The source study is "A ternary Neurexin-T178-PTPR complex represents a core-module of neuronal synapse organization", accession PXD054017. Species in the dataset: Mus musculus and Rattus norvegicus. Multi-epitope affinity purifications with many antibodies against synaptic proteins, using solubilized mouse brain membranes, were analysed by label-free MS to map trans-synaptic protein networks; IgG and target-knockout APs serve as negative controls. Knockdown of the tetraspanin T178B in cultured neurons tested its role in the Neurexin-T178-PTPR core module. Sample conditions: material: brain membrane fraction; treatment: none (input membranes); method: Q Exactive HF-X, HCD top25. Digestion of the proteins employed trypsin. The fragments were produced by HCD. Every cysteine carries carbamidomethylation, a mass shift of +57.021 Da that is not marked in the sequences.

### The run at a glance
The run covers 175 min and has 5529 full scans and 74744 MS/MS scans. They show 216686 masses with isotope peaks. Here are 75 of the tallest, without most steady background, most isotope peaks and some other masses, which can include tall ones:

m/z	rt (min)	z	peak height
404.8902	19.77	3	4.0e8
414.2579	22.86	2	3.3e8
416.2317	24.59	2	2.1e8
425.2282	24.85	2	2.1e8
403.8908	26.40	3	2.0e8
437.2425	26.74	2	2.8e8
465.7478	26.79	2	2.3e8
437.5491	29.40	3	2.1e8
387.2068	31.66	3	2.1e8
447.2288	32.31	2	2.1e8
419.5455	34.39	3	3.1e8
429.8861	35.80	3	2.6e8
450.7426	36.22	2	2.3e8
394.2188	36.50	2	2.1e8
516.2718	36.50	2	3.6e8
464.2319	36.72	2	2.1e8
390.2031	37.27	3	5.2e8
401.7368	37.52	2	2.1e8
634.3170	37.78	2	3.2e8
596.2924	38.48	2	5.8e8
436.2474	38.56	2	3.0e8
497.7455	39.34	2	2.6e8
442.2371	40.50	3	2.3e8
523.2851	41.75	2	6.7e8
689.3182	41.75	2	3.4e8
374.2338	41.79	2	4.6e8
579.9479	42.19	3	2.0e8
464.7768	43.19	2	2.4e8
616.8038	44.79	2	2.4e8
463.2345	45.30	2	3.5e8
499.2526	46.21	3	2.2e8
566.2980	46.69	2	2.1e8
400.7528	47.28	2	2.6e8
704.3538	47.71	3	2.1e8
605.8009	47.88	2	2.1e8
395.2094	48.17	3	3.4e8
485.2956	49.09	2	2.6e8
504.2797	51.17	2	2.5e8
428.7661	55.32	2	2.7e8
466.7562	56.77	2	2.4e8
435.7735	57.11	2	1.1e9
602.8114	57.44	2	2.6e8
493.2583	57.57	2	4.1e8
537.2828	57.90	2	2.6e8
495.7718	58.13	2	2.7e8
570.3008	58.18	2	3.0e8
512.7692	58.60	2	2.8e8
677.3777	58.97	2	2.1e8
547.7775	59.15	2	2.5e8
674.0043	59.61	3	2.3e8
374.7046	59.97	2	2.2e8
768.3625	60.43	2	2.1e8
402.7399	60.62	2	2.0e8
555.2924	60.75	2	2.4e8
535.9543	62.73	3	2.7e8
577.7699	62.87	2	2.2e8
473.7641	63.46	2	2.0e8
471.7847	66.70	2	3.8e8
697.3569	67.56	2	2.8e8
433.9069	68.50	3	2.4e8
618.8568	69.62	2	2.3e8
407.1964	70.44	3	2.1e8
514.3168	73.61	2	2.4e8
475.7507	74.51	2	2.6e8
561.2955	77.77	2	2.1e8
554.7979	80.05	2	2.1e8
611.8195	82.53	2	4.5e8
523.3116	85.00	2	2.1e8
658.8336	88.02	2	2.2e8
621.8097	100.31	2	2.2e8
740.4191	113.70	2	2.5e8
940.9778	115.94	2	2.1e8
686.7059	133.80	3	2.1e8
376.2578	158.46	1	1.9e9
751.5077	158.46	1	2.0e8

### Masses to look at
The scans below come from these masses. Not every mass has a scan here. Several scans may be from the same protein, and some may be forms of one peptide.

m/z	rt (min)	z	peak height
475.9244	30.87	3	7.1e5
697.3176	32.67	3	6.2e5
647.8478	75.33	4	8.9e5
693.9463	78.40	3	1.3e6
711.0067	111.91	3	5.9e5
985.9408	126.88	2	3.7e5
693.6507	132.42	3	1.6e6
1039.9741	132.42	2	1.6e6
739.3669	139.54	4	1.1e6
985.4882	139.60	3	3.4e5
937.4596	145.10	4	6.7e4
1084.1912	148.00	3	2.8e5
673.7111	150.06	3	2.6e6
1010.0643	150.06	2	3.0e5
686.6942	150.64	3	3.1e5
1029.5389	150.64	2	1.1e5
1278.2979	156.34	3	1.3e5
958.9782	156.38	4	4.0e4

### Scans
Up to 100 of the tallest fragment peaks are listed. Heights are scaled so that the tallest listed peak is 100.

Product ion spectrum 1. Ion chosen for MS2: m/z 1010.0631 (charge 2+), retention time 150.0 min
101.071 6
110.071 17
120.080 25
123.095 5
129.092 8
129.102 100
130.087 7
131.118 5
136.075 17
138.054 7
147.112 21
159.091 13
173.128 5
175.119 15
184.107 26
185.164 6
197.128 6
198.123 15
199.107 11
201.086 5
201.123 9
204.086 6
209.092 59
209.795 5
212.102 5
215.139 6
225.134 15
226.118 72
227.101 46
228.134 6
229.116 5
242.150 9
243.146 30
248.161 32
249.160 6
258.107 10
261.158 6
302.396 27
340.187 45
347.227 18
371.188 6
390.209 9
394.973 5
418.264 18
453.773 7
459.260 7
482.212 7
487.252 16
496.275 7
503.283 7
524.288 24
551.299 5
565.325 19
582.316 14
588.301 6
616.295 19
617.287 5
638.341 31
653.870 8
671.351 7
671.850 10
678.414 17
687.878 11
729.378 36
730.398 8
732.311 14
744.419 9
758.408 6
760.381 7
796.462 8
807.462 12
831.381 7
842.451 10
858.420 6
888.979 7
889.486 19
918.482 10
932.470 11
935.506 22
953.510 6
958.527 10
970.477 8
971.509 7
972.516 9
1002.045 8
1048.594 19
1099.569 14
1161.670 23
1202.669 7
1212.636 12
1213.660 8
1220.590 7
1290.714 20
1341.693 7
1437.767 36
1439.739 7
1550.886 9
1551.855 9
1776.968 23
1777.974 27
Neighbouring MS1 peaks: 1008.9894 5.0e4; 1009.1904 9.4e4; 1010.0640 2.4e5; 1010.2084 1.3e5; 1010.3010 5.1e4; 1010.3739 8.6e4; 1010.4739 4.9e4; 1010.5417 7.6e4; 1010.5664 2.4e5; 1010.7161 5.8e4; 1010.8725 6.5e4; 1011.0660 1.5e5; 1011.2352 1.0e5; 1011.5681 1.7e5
Peptide call: NKPEIFELIQEIFAVTK (confidence 0.99)
Protein: Protein unc-13 homolog A (Unc13a, Q4KUS2)
What each peak is: imm(Q) 101.071, imm(F) 120.080, y1-H2O+ 129.102, y1-NH3+ 130.087, y1+ 147.112, internal VT-CO 173.128, internal PE-CO 199.107, internal VT 201.123, internal PE-H2O 209.092, b2-H2O+ 225.134, b2-NH3+ 226.118, internal PE 227.101, internal IQ 242.150, b2+ 243.146, y2+ 248.161, y2+ 13C 249.160, internal QE 258.107, internal IF 261.158, b3+ 340.187, y3+ 347.227, internal IQE 371.188, y4+ 418.264, y8-H2O++ 459.260, internal PEIF 487.252, internal IFEL 503.283, y5+ 565.325, b5+ 582.316, internal PEIFE 616.295, b11++ 671.351, b11++ 13C 671.850, y6+ 678.414, b6+ 729.378, y7+ 807.462, b7+ 858.420, y15++ 888.979, y8-NH3+ 918.482, y8+ 935.506, b8-H2O+ 953.510, b8+ 971.509, y9+ 1048.594, y10+ 1161.670, b10+ 1212.636, y11+ 1290.714, b11+ 1341.693, y12+ 1437.767, y13+ 1550.886, y15+ 1776.968, y15+ 13C 1777.974

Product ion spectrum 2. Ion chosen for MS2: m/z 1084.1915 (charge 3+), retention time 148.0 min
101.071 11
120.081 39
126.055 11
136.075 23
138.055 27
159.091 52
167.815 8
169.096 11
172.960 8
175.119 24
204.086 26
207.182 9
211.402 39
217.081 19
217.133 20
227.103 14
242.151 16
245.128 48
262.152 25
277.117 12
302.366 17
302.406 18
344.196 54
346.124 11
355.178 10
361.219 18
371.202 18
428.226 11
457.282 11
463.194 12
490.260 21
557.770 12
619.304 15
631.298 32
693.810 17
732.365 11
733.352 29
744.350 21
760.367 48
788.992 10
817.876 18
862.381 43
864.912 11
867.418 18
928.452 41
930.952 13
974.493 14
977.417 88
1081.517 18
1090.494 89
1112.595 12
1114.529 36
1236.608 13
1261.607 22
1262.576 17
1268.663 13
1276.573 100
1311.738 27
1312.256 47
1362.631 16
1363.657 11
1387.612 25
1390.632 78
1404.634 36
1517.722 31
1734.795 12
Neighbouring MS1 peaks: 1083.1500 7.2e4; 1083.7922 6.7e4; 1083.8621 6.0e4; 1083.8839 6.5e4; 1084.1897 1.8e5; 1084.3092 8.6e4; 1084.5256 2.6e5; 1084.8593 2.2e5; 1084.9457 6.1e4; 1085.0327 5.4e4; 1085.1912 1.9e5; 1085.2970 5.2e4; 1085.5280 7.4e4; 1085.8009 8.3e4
Peptide call: DRVPEYPAWFEPFVIQWLDENEEVSR (confidence 0.99)
Protein: Protein unc-13 homolog A (Unc13a, Q4KUS2)
What each peak is: imm(Q) 101.071, imm(F) 120.081, imm(Y) 136.075, imm(W) 159.091, internal PA 169.096, y1+ 175.119, internal PE 227.103, internal IQ 242.151, y2-NH3+ 245.128, y2+ 262.152, internal FE 277.117, y3-NH3+ 344.196, internal PAW 355.178, y3+ 361.219, b3+ 371.202, internal IQW 428.226, internal PFVI 457.282, internal WFE 463.194, y4+ 490.260, b9++ 557.770, y5+ 619.304, b10++ 631.298, y11-H2O++ 693.810, a6+ 732.365, y6+ 733.352, b12++ 744.350, b6+ 760.367, b13++ 817.876, y7+ 862.381, b14++ 867.418, b8+ 928.452, y15++ 930.952, y8+ 977.417, y9+ 1090.494, b9+ 1114.529, b10+ 1261.607, y10+ 1276.573, a11+ 1362.631, a11+ 13C 1363.657, y11-NH3+ 1387.612, b11+ 1390.632, y11+ 1404.634, y12+ 1517.722

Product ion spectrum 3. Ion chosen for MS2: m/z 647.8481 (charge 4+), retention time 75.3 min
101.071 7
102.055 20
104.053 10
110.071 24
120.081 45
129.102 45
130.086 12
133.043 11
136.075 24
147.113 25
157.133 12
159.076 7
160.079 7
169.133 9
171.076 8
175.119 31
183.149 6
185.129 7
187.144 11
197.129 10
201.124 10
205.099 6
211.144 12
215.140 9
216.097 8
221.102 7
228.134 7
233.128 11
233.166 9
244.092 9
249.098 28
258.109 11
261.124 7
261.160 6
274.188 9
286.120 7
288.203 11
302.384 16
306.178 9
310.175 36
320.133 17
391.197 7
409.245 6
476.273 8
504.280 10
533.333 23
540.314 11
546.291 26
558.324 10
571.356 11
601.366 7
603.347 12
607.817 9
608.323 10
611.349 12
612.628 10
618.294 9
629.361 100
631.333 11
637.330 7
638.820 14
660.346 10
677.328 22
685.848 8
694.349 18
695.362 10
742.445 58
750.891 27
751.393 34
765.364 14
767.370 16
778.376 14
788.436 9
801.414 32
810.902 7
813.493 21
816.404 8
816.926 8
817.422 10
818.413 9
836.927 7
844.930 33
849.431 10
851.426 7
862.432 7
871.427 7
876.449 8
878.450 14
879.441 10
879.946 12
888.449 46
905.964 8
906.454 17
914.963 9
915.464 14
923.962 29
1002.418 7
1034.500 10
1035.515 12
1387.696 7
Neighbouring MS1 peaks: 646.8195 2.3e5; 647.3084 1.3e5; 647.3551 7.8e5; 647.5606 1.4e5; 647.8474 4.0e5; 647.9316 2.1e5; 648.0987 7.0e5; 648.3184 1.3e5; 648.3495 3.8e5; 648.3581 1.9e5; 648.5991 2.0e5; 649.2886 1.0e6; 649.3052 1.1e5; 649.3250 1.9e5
Peptide call: KAGITSALASSTLNNEELKNHVYK (confidence 0.99)
Protein: Protein unc-13 homolog A (Unc13a, Q4KUS2)
What each peak is: imm(E) 102.055, imm(H) 110.071, b3-H2O++ 120.081, y1-H2O+ 129.102, y1-NH3+ 130.086, imm(Y) 136.075, y1+ 147.113, internal AL-CO 157.133, internal SA 159.076, internal AL 185.129, internal IT-CO 187.144, internal IT-H2O 197.129, internal IT 215.140, internal NE-CO 216.097, internal LN 228.134, internal NE 244.092, b7-H2O++ 306.178, y2+ 310.175, y3+ 409.245, b6-H2O+ 540.314, b6+ 558.324, a7+ 601.366, b7-H2O+ 611.349, b7+ 629.361, y10++ 637.330, y5+ 660.346, y11++ 694.349, b8+ 742.445, y12++ 750.891, y12++ 13C 751.393, y6+ 788.436, y13++ 801.414, b9+ 813.493, y14++ 844.930, y15-H2O++ 879.441, y15-NH3++ 879.946, y15++ 888.449, y16-H2O++ 914.963, y16-NH3++ 915.464, y16++ 923.962, y11+ 1387.696

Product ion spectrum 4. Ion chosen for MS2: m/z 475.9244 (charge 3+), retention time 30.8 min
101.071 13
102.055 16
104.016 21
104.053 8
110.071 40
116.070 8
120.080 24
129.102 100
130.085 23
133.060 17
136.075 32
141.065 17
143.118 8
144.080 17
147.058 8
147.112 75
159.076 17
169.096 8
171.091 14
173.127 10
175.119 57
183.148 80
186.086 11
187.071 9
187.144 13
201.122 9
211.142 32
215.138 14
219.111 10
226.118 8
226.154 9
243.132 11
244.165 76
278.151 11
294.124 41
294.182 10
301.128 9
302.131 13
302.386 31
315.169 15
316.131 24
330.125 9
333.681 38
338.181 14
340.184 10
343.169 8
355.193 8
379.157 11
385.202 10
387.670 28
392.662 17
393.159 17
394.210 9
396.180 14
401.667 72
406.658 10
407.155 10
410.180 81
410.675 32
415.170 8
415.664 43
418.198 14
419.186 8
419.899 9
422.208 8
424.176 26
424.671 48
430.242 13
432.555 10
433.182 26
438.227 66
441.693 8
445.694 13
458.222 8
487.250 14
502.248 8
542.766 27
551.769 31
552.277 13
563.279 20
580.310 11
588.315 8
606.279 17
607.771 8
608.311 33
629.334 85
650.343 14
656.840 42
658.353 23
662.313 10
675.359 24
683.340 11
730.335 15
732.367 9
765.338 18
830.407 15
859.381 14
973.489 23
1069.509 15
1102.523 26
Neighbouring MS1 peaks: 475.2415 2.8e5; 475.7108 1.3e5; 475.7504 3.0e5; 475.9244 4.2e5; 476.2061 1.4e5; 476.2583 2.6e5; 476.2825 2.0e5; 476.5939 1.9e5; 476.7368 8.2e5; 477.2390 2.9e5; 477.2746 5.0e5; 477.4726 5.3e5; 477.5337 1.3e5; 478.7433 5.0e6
Peptide call: IPIESQQKEEPK (confidence 0.99)
Protein: APC membrane recruitment protein 2 (Amer2, Q8CCJ4)
What each peak is: imm(Q) 101.071, imm(E) 102.055, y1-H2O+ 129.102, y1-NH3+ 130.085, y1+ 147.112, a2+ 183.148, b2+ 211.142, y2-H2O+ 226.154, y2+ 244.165, internal PIE 340.184, y3-H2O+ 355.193, y11+++ 438.227, internal IESQ 458.222, y8++ 487.250, y4+ 502.248, y9-H2O++ 542.766, y9++ 551.769, y9++ 13C 552.277, y10++ 608.311, b6-H2O+ 650.343, y11++ 656.840, internal PIESQQ 683.340, y8+ 973.489, y9+ 1102.523

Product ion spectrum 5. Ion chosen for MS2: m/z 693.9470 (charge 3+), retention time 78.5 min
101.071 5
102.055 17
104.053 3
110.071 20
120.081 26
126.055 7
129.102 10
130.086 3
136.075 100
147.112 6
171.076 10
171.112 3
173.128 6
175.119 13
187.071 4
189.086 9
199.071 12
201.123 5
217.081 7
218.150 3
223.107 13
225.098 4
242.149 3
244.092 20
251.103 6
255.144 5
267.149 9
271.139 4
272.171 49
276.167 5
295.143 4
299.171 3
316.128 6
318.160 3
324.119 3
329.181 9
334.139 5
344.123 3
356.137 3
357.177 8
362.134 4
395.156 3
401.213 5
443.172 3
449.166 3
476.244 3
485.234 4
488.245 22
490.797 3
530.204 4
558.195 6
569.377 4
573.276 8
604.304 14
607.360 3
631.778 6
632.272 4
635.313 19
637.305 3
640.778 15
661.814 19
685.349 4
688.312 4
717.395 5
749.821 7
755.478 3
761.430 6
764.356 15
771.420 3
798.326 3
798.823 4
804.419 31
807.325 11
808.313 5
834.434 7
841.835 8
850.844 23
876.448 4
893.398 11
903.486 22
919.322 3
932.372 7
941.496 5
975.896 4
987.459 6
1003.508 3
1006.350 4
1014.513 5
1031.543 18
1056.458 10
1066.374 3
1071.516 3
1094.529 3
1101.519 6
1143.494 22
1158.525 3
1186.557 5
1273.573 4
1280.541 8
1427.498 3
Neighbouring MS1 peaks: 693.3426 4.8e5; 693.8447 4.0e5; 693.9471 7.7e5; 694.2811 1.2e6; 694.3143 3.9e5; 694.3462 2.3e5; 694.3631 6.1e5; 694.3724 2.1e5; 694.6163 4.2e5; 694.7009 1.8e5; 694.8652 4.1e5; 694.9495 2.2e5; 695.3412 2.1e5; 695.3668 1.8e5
Peptide call: ESYSDSMHSYEEFSEPR (confidence 0.99)
Protein: Protein unc-13 homolog A (Unc13a, Q4KUS2)
What each peak is: a1+ 102.055, imm(M) 104.053, imm(H) 110.071, imm(F) 120.081, imm(Y) 136.075, y1+ 175.119, a2+ 189.086, b2-H2O+ 199.071, b2+ 217.081, internal SY-CO 223.107, internal HS 225.098, internal SY 251.103, y2-NH3+ 255.144, y2+ 272.171, y5++ 318.160, internal SMH 356.137, b3-H2O+ 362.134, y3+ 401.213, internal SMHS 443.172, b4-H2O+ 449.166, y4+ 488.245, y10-H2O++ 631.778, y10-NH3++ 632.272, y5+ 635.313, y10++ 640.778, y12++ 749.821, y6+ 764.356, y13-H2O++ 798.326, y13-NH3++ 798.823, y13++ 807.325, y14-H2O++ 841.835, y14++ 850.844, y7+ 893.398, b8-H2O+ 919.322, y15++ 932.372, y16++ 975.896, b9-H2O+ 1006.350, y8+ 1056.458, y9+ 1143.494, y10+ 1280.541, b12-H2O+ 1427.498

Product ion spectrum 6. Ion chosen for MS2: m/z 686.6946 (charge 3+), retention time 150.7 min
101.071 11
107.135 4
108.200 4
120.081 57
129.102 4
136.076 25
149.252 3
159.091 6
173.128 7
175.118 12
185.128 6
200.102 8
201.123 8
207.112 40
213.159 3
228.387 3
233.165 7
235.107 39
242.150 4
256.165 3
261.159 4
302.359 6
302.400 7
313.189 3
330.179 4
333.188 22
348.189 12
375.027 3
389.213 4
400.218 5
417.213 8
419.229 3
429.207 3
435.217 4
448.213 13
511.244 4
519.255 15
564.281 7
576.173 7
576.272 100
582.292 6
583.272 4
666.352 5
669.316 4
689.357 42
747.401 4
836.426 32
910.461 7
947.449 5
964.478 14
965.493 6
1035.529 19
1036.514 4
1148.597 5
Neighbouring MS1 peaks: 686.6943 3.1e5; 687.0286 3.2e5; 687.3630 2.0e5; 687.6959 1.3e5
Peptide call: AYISFIQSLAQFLGADASR (confidence 0.99)
Protein: Nck-associated protein 1-like (Nckap1l, Q8K1X4)
What each peak is: imm(Q) 101.071, imm(F) 120.081, imm(Y) 136.076, internal IS-CO 173.128, y1+ 175.118, internal LA 185.128, internal AQ 200.102, internal IS 201.123, a2+ 207.112, internal FI-CO 233.165, b2+ 235.107, internal IQ 242.150, internal FI 261.159, internal LAQ 313.189, b3-H2O+ 330.179, y3+ 333.188, b3+ 348.189, internal FIQ 389.213, internal QSLA 400.218, b4-H2O+ 417.213, b4+ 435.217, y4+ 448.213, y5+ 519.255, b5-H2O+ 564.281, y6+ 576.272, b5+ 582.292, y7+ 689.357, y8+ 836.426, b8+ 910.461, y9-NH3+ 947.449, y9+ 964.478, y9+ 13C 965.493, y10+ 1035.529, y11+ 1148.597

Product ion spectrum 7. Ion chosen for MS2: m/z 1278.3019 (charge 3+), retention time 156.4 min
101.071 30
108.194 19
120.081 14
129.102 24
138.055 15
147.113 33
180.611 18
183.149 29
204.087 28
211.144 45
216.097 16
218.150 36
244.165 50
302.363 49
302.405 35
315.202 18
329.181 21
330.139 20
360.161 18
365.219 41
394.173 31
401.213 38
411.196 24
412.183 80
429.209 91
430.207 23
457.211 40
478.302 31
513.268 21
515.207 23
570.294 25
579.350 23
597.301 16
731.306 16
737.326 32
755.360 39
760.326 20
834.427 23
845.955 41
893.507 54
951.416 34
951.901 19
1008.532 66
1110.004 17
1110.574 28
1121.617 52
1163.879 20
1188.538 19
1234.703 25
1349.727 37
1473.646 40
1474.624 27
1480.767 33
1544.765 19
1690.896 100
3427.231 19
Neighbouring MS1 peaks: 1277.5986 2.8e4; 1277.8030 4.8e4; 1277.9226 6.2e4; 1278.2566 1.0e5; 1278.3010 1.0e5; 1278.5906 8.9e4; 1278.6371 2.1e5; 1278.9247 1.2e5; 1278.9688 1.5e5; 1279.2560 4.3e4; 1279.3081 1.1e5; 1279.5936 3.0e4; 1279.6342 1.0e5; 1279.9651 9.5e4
Peptide call: GTGNVPASACSSVAQDADNVLQPIMDLLDSNLTLFAK (confidence 0.99)
Protein: Protein unc-13 homolog A (Unc13a, Q4KUS2)
What each peak is: imm(Q) 101.071, imm(F) 120.081, y1-H2O+ 129.102, y1+ 147.113, internal PI-CO 183.149, internal PI 211.144, b3+ 216.097, y2+ 218.150, internal NLT 329.181, b4+ 330.139, internal IMD 360.161, y3+ 365.219, a5+ 401.213, b5-H2O+ 411.196, b5-NH3+ 412.183, b5+ 429.209, b5+ 13C 430.207, internal PIMD 457.211, y4+ 478.302, internal PIMDL 570.294, y5+ 579.350, b7+ 597.301, b9+ 755.360, y15++ 845.955, y8+ 893.507, y9+ 1008.532, y10+ 1121.617, b13+ 1188.538, y11+ 1234.703, y12+ 1349.727, y13+ 1480.767, y15+ 1690.896

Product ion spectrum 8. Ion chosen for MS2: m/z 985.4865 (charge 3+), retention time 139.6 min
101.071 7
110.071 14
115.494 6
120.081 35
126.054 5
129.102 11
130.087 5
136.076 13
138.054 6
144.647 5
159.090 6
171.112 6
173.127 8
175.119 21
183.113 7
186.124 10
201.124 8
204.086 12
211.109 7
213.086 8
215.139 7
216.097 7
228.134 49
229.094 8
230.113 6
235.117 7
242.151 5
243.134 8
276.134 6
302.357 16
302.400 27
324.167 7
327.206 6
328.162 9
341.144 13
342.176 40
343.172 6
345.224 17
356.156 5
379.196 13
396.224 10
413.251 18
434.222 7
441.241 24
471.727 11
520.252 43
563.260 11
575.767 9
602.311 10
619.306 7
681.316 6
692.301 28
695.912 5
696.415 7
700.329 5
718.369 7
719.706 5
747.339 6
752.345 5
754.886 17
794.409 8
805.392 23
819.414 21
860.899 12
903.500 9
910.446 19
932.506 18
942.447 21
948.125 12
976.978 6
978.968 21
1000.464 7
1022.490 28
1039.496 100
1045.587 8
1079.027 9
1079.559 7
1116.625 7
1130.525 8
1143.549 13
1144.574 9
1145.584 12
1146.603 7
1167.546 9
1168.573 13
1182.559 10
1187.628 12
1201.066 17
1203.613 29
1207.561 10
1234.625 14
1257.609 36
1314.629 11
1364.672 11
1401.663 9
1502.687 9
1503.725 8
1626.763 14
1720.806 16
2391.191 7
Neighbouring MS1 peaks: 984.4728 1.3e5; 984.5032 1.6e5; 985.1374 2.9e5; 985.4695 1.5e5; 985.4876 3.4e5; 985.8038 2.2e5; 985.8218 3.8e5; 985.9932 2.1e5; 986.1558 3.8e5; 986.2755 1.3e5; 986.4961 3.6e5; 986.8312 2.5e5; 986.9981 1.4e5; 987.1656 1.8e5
Peptide call: LNNVLDELSHVFATSFQPHIEECVR (confidence 0.99)
Protein: Protein unc-13 homolog A (Unc13a, Q4KUS2)
What each peak is: imm(Q) 101.071, imm(H) 110.071, imm(F) 120.081, internal LS-CO 173.127, y1+ 175.119, internal LS-H2O 183.113, internal LS 201.124, b2-NH3+ 211.109, internal EL-CO 215.139, b2+ 228.134, internal NN 229.094, internal PH 235.117, internal EL 243.134, internal FQ 276.134, b3-H2O+ 324.167, internal NVL 327.206, internal NNV 328.162, b3+ 342.176, a4+ 413.251, y3+ 434.222, b4+ 441.241, y7++ 471.727, y8++ 520.252, y4+ 563.260, y9-NH3++ 575.767, y5+ 692.301, b13-NH3++ 718.369, y6+ 805.392, y14++ 860.899, y15++ 910.446, y7+ 942.447, y16++ 978.968, y17++ 1022.490, y8+ 1039.496, y18++ 1079.027, y19++ 1143.549, y9+ 1167.546, y20++ 1201.066, b11+ 1234.625, y21++ 1257.609, y10+ 1314.629, b12-NH3+ 1364.672, y11+ 1401.663, y12+ 1502.687, y14+ 1720.806

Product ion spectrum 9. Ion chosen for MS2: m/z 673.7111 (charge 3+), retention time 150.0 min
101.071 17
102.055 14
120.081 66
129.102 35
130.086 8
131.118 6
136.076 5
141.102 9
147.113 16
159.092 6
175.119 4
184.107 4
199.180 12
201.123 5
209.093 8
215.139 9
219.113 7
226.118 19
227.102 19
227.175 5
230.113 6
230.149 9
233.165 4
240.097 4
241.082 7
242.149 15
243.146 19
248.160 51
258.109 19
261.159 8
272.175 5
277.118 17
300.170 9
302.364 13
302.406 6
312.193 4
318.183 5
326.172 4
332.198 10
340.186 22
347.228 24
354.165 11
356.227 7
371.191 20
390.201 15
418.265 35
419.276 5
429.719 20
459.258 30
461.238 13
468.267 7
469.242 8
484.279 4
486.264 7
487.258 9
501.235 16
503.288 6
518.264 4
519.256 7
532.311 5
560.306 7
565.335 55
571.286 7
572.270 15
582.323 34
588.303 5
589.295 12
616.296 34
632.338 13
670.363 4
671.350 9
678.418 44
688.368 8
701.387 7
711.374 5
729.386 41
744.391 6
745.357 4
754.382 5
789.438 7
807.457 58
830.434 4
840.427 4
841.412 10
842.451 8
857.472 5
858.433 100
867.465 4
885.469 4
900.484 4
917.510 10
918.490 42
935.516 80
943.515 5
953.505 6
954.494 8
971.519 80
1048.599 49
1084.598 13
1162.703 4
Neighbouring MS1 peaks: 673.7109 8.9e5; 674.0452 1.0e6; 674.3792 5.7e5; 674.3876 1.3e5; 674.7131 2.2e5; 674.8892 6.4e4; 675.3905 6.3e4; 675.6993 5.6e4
Same neutral mass as scan 1, at another charge and at about the same time. Shared peaks include that scan's y2+, y3+, y4+, y5+, y6+, y7+, y8+ and y9+.
Peptide call: NKPEIFELIQEIFAVTK (confidence 0.99)
Protein: Protein unc-13 homolog A (Unc13a, Q4KUS2)
What each peak is: imm(Q) 101.071, imm(E) 102.055, imm(F) 120.081, y1-H2O+ 129.102, y1-NH3+ 130.086, y1+ 147.113, internal LI-CO 199.180, y4-NH3++ 201.123, internal PE-H2O 209.093, internal FA 219.113, b2-NH3+ 226.118, internal PE 227.102, internal LI 227.175, internal QE-CO 230.113, y2-H2O+ 230.149, internal IF-CO 233.165, internal QE-H2O 240.097, internal IQ 242.149, b2+ 243.146, y2+ 248.160, internal QE 258.109, internal IF 261.159, internal FE 277.118, internal FAV 318.183, internal IFA 332.198, internal PEI 340.186, y3+ 347.228, internal IQE 371.191, internal EIF 390.201, y4+ 418.265, y4+ 13C 419.276, b7++ 429.719, y8-H2O++ 459.258, internal EIFA 461.238, y8++ 468.267, b4+ 469.242, internal ELIQ 484.279, b8++ 486.264, internal PEIF 487.258, internal IFEL 503.288, internal QEIF 518.264, y5+ 565.335, b5+ 582.323, internal PEIFE 616.296, b11++ 671.350, y6+ 678.418, a6+ 701.387, b6-H2O+ 711.374, b6+ 729.386, y7-H2O+ 789.438, y7+ 807.457, a7+ 830.434, b7-H2O+ 840.427, b7-NH3+ 841.412, b7+ 858.433, y8-H2O+ 917.510, y8-NH3+ 918.490, y8+ 935.516, a8+ 943.515, b8-H2O+ 953.505, b8-NH3+ 954.494, b8+ 971.519, y9+ 1048.599, b9+ 1084.598

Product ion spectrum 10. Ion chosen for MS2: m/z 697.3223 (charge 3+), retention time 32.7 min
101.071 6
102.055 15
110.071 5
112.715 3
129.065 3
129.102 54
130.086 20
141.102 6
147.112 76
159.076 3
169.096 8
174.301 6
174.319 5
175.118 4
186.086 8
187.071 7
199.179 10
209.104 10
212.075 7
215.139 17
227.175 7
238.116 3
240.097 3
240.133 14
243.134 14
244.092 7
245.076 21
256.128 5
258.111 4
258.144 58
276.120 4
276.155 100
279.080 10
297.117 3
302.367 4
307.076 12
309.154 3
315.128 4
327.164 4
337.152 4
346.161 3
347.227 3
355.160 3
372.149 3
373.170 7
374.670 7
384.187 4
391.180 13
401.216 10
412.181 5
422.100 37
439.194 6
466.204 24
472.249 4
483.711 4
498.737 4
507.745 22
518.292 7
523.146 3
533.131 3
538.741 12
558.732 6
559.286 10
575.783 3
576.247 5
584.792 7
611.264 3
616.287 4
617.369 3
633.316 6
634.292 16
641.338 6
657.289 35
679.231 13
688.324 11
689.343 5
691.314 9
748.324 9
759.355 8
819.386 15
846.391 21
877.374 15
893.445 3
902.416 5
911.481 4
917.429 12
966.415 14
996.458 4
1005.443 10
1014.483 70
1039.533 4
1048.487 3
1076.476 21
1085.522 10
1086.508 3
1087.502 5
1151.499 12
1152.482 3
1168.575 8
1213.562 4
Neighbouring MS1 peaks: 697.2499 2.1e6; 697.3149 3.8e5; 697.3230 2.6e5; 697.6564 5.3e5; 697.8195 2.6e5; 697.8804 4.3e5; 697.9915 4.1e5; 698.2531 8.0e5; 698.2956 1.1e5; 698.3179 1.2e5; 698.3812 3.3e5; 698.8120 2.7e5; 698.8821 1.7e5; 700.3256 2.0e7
Peptide call: HAAGEPAGGEQAPASAESAPER (confidence 0.99)
Protein: APC membrane recruitment protein 2 (Amer2, Q8CCJ4)
What each peak is: imm(Q) 101.071, imm(E) 102.055, imm(H) 110.071, y1+ 175.118, internal AGG 186.086, b2+ 209.104, internal PAS-H2O 238.116, internal AGE-H2O 240.097, internal APA 240.133, internal GGE 244.092, internal PAS 256.128, internal AGE 258.111, internal GEQ-H2O 297.117, internal GEQ 315.128, internal APAS 327.164, b8++ 346.161, internal AGEP 355.160, internal GGEQ 372.149, b9++ 374.670, y3-NH3+ 384.187, y3+ 401.216, internal PAGGE 412.181, b10++ 439.194, b5+ 466.204, y4+ 472.249, y10-H2O++ 498.737, y10++ 507.745, b12++ 538.741, y5+ 559.286, b7-H2O+ 616.287, b7+ 634.292, b15-H2O++ 657.289, y6+ 688.324, b8+ 691.314, b9+ 748.324, y7+ 759.355, y8+ 846.391, b10+ 877.374, y9+ 917.429, y10-H2O+ 996.458, b11+ 1005.443, y10+ 1014.483, a12+ 1048.487, b12+ 1076.476, y11+ 1085.522, y11+ 13C 1086.508, y12+ 1213.562

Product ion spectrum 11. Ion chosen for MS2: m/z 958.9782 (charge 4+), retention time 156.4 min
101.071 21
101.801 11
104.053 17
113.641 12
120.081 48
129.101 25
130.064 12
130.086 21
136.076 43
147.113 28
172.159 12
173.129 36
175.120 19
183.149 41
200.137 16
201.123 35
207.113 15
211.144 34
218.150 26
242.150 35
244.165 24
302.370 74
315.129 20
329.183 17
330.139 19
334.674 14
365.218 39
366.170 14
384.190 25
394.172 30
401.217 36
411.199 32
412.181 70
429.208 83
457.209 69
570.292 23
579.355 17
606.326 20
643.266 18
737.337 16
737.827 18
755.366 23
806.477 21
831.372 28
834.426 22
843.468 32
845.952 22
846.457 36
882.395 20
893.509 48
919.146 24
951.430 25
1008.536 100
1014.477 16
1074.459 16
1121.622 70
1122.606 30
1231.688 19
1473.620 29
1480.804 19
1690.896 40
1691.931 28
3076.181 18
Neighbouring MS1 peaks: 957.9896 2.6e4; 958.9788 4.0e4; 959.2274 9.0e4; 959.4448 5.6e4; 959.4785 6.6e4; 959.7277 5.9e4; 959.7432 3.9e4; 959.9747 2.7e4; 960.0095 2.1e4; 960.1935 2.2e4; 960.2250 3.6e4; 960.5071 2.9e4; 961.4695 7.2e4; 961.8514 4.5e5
Same neutral mass as scan 7, in a different charge state and at about the same time. The peaks in common include that scan's y2+, y3+, y5+, y8+, y9+, y10+, y15+ and y15++.
Peptide call: GTGNVPASACSSVAQDADNVLQPIMDLLDSNLTLFAK (confidence 0.90)
Protein: Protein unc-13 homolog A (Unc13a, Q4KUS2)
What each peak is: imm(Q) 101.071, imm(M) 104.053, imm(F) 120.081, y1-H2O+ 129.101, y1-NH3+ 130.086, y1+ 147.113, internal PI-CO 183.149, y2-H2O+ 200.137, y2-NH3+ 201.123, internal PI 211.144, y2+ 218.150, internal LQ 242.150, internal AQD 315.129, internal NLT 329.183, b4+ 330.139, y3+ 365.218, a5+ 401.217, b5-H2O+ 411.199, b5-NH3+ 412.181, b5+ 429.208, internal PIMD 457.209, internal PIMDL 570.292, y5+ 579.355, b9+ 755.366, y7+ 806.477, y15++ 845.952, y15++ 13C 846.457, y8+ 893.509, y9+ 1008.536, y10+ 1121.622, y15+ 1690.896

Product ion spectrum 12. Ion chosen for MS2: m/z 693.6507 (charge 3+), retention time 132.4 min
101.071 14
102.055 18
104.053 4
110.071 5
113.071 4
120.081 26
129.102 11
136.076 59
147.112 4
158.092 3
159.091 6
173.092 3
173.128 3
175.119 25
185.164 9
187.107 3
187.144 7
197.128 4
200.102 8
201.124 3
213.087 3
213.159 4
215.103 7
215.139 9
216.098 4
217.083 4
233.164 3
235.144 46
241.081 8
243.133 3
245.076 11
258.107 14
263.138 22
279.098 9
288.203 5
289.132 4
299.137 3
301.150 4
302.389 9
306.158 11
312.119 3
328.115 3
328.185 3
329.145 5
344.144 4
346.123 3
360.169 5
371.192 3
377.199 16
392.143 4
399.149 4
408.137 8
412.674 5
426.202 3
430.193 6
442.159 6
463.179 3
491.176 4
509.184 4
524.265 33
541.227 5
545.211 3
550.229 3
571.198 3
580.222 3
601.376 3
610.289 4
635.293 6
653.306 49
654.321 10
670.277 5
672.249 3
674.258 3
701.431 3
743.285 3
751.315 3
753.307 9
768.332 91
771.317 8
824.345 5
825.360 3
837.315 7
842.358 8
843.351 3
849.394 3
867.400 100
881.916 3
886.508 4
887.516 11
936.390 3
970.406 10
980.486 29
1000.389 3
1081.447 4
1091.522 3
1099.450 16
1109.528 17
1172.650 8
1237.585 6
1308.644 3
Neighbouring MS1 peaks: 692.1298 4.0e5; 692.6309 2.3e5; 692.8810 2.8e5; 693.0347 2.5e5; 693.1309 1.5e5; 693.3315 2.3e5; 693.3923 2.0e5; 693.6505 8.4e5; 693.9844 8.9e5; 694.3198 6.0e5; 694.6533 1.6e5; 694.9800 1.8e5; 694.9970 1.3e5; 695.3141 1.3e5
Peptide call: VYYDETAQEIVDEFAMR (confidence 0.99)
Protein: Protein unc-13 homolog A (Unc13a, Q4KUS2)
What each peak is: imm(Q) 101.071, imm(E) 102.055, imm(M) 104.053, imm(F) 120.081, imm(Y) 136.076, y1-NH3+ 158.092, internal TA 173.092, y1+ 175.119, internal IV-CO 185.164, internal VD-CO 187.107, internal AQ 200.102, internal IV 213.159, internal VD 215.103, internal EI-CO 215.139, internal DE-CO 217.083, a2+ 235.144, internal EI 243.133, internal DE 245.076, internal QE 258.107, b2+ 263.138, internal YD 279.098, y2-NH3+ 289.132, internal TAQ 301.150, y2+ 306.158, internal DET-H2O 328.115, internal IVD 328.185, internal AQE 329.145, internal VDE 344.144, internal DET 346.123, y3-NH3+ 360.169, internal QEI 371.192, y3+ 377.199, internal DEF 392.143, internal YDE 408.137, b3+ 426.202, internal ETAQ 430.193, internal YYD 442.159, internal DEFA 463.179, internal YDET 509.184, y4+ 524.265, b4+ 541.227, internal YYDE 571.198, y10-H2O++ 610.289, y5-H2O+ 635.293, y5+ 653.306, b5+ 670.277, b6-H2O+ 753.307, y6+ 768.332, b6+ 771.317, b7-H2O+ 824.345, b7-H2O+ 13C 825.360, b7+ 842.358, b7+ 13C 843.351, y7-H2O+ 849.394, y7+ 867.400, b8+ 970.406, y8+ 980.486, b9-H2O+ 1081.447, y9-H2O+ 1091.522, b9+ 1099.450, y9+ 1109.528, y10+ 1237.585

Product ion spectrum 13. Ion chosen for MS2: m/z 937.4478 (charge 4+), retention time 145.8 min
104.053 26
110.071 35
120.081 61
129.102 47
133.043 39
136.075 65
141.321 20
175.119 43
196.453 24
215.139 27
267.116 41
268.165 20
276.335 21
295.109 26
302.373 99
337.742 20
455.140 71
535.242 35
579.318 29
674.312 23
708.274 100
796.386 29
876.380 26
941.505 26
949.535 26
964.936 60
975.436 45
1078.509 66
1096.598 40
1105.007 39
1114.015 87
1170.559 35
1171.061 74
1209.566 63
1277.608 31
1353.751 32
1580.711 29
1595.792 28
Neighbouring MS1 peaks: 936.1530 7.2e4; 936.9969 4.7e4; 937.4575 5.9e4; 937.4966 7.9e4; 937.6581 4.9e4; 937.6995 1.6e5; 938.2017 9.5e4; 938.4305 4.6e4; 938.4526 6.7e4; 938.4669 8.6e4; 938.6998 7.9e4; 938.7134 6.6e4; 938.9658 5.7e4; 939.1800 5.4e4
Peptide call: YMCPGVPAVMSTLLANINAYYAHTTASTNVSASDR (confidence 0.90)
Protein: Protein unc-13 homolog A (Unc13a, Q4KUS2) (or a close relative)
What each peak is: imm(M) 104.053, imm(H) 110.071, imm(C(cam)) 133.043, imm(Y) 136.075, y1+ 175.119, internal TL 215.139, a2+ 267.116, internal VPA 268.165, b2+ 295.109, b3+ 455.140, y5+ 535.242, b6+ 708.274, b8+ 876.380, y18++ 964.936, b9+ 975.436, y20++ 1078.509, y21-H2O++ 1105.007, y21++ 1114.015, y22++ 1170.559, y22++ 13C 1171.061, y12+ 1209.566, y24++ 1277.608, y15+ 1580.711

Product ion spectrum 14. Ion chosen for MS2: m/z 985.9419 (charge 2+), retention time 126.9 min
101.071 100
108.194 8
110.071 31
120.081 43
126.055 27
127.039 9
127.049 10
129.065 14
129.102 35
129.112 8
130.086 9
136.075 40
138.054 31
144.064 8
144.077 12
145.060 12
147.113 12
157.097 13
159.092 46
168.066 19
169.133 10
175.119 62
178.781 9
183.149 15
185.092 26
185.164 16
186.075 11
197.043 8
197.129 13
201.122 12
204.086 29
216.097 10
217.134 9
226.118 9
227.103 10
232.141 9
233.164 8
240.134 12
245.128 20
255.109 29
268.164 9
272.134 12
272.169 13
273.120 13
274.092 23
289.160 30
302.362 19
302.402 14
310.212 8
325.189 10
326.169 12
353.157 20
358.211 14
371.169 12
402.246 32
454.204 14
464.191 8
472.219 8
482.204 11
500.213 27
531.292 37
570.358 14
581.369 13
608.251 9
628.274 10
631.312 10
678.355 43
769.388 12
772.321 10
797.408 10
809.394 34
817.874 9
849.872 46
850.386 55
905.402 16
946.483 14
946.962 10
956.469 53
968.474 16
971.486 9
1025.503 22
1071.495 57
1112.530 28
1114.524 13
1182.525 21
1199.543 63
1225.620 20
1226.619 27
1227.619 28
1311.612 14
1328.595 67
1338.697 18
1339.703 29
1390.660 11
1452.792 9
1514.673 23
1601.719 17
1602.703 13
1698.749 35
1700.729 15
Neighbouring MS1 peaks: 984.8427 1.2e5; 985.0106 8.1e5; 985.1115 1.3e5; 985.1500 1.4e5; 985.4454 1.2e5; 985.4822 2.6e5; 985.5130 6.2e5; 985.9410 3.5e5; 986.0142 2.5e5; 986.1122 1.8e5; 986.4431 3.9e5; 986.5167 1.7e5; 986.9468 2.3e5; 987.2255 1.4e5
Peptide call: GSQPSWEQDFMFEINR (confidence 0.99)
Protein: Protein unc-13 homolog A (Unc13a, Q4KUS2)
What each peak is: imm(Q) 101.071, imm(F) 120.081, b2-H2O+ 127.049, imm(R) 129.112, b2+ 145.060, internal PS-CO 157.097, imm(W) 159.092, y1+ 175.119, internal PS 185.092, internal SQ 216.097, internal QP 226.118, a3+ 245.128, b3-H2O+ 255.109, y2-NH3+ 272.134, b3+ 273.120, y2+ 289.160, internal PSW-H2O 353.157, internal PSW 371.169, y3+ 402.246, internal PSWE 500.213, y4+ 531.292, internal PSWEQ 628.274, y5+ 678.355, b7+ 772.321, y6+ 809.394, y13++ 849.872, y13++ 13C 850.386, y14-NH3++ 905.402, y7+ 956.469, y8+ 1071.495, y9-NH3+ 1182.525, y9+ 1199.543, y10+ 1328.595, y11+ 1514.673, y12+ 1601.719, y12+ 13C 1602.703, y13+ 1698.749

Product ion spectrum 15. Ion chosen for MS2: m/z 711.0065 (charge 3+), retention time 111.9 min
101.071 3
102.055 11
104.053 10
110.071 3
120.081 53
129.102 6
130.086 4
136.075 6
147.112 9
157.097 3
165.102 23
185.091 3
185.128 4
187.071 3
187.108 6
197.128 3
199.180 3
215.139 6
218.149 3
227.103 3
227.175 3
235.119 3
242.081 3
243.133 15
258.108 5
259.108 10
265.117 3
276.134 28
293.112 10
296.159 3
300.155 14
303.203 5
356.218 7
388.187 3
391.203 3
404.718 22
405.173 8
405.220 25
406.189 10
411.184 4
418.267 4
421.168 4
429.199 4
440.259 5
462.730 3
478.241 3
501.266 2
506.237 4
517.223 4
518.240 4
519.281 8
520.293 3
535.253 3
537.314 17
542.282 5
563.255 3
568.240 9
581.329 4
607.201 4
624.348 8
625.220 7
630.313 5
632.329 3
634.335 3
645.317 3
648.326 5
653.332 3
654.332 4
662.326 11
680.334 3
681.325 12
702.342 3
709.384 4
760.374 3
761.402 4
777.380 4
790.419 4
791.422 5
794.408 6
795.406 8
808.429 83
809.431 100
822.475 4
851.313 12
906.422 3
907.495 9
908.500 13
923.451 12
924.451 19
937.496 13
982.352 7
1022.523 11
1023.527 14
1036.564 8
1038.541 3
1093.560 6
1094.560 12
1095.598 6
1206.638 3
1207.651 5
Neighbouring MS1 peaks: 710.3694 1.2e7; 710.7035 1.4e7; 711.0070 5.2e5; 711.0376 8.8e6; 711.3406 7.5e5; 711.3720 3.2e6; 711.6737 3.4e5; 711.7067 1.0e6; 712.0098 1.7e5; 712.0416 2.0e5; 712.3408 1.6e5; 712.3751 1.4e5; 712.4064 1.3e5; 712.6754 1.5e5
Peptide call: no confident match

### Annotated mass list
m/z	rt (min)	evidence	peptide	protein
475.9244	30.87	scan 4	IPIESQQKEEPK	Amer2
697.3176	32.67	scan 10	HAAGEPAGGEQAPASAESAPER	Amer2
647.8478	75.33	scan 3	KAGITSALASSTLNNEELKNHVYK	Unc13a
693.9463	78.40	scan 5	ESYSDSMHSYEEFSEPR	Unc13a
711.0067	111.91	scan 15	unlabelled	-
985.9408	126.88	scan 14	GSQPSWEQDFMFEINR	Unc13a
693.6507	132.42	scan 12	VYYDETAQEIVDEFAMR	Unc13a
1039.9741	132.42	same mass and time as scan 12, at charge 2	VYYDETAQEIVDEFAMR	Unc13a
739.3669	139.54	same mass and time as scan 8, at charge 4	LNNVLDELSHVFATSFQPHIEECVR	Unc13a
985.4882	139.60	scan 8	LNNVLDELSHVFATSFQPHIEECVR	Unc13a
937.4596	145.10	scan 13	YMCPGVPAVMSTLLANINAYYAHTTASTNVSASDR	Unc13a (or a close relative)
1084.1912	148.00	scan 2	DRVPEYPAWFEPFVIQWLDENEEVSR	Unc13a
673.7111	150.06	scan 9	NKPEIFELIQEIFAVTK	Unc13a
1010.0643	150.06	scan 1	NKPEIFELIQEIFAVTK	Unc13a
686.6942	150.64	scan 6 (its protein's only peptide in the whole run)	AYISFIQSLAQFLGADASR	Nckap1l (rests on one peptide)
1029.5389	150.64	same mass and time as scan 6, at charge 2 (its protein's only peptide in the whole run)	AYISFIQSLAQFLGADASR	Nckap1l (rests on one peptide)
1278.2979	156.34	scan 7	GTGNVPASACSSVAQDADNVLQPIMDLLDSNLTLFAK	Unc13a
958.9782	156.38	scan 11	GTGNVPASACSSVAQDADNVLQPIMDLLDSNLTLFAK	Unc13a

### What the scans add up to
- Scans 1, 2, 3, 5, 7, 8, 9, 11, 12, 13 and 14: 9 peptides of Protein unc-13 homolog A (Unc13a, Q4KUS2). These scans cover residues 40-55, 236-252, 524-547, 646-662, 861-877, 897-931, 1145-1170, 1302-1326 and 1337-1373 of its 1712 residues. 1 of the peptides could also come from a close relative.
- Scans 4 and 10: 2 peptides of APC membrane recruitment protein 2 (Amer2, Q8CCJ4). These scans cover residues 252-273 and 497-508 of its 672 residues.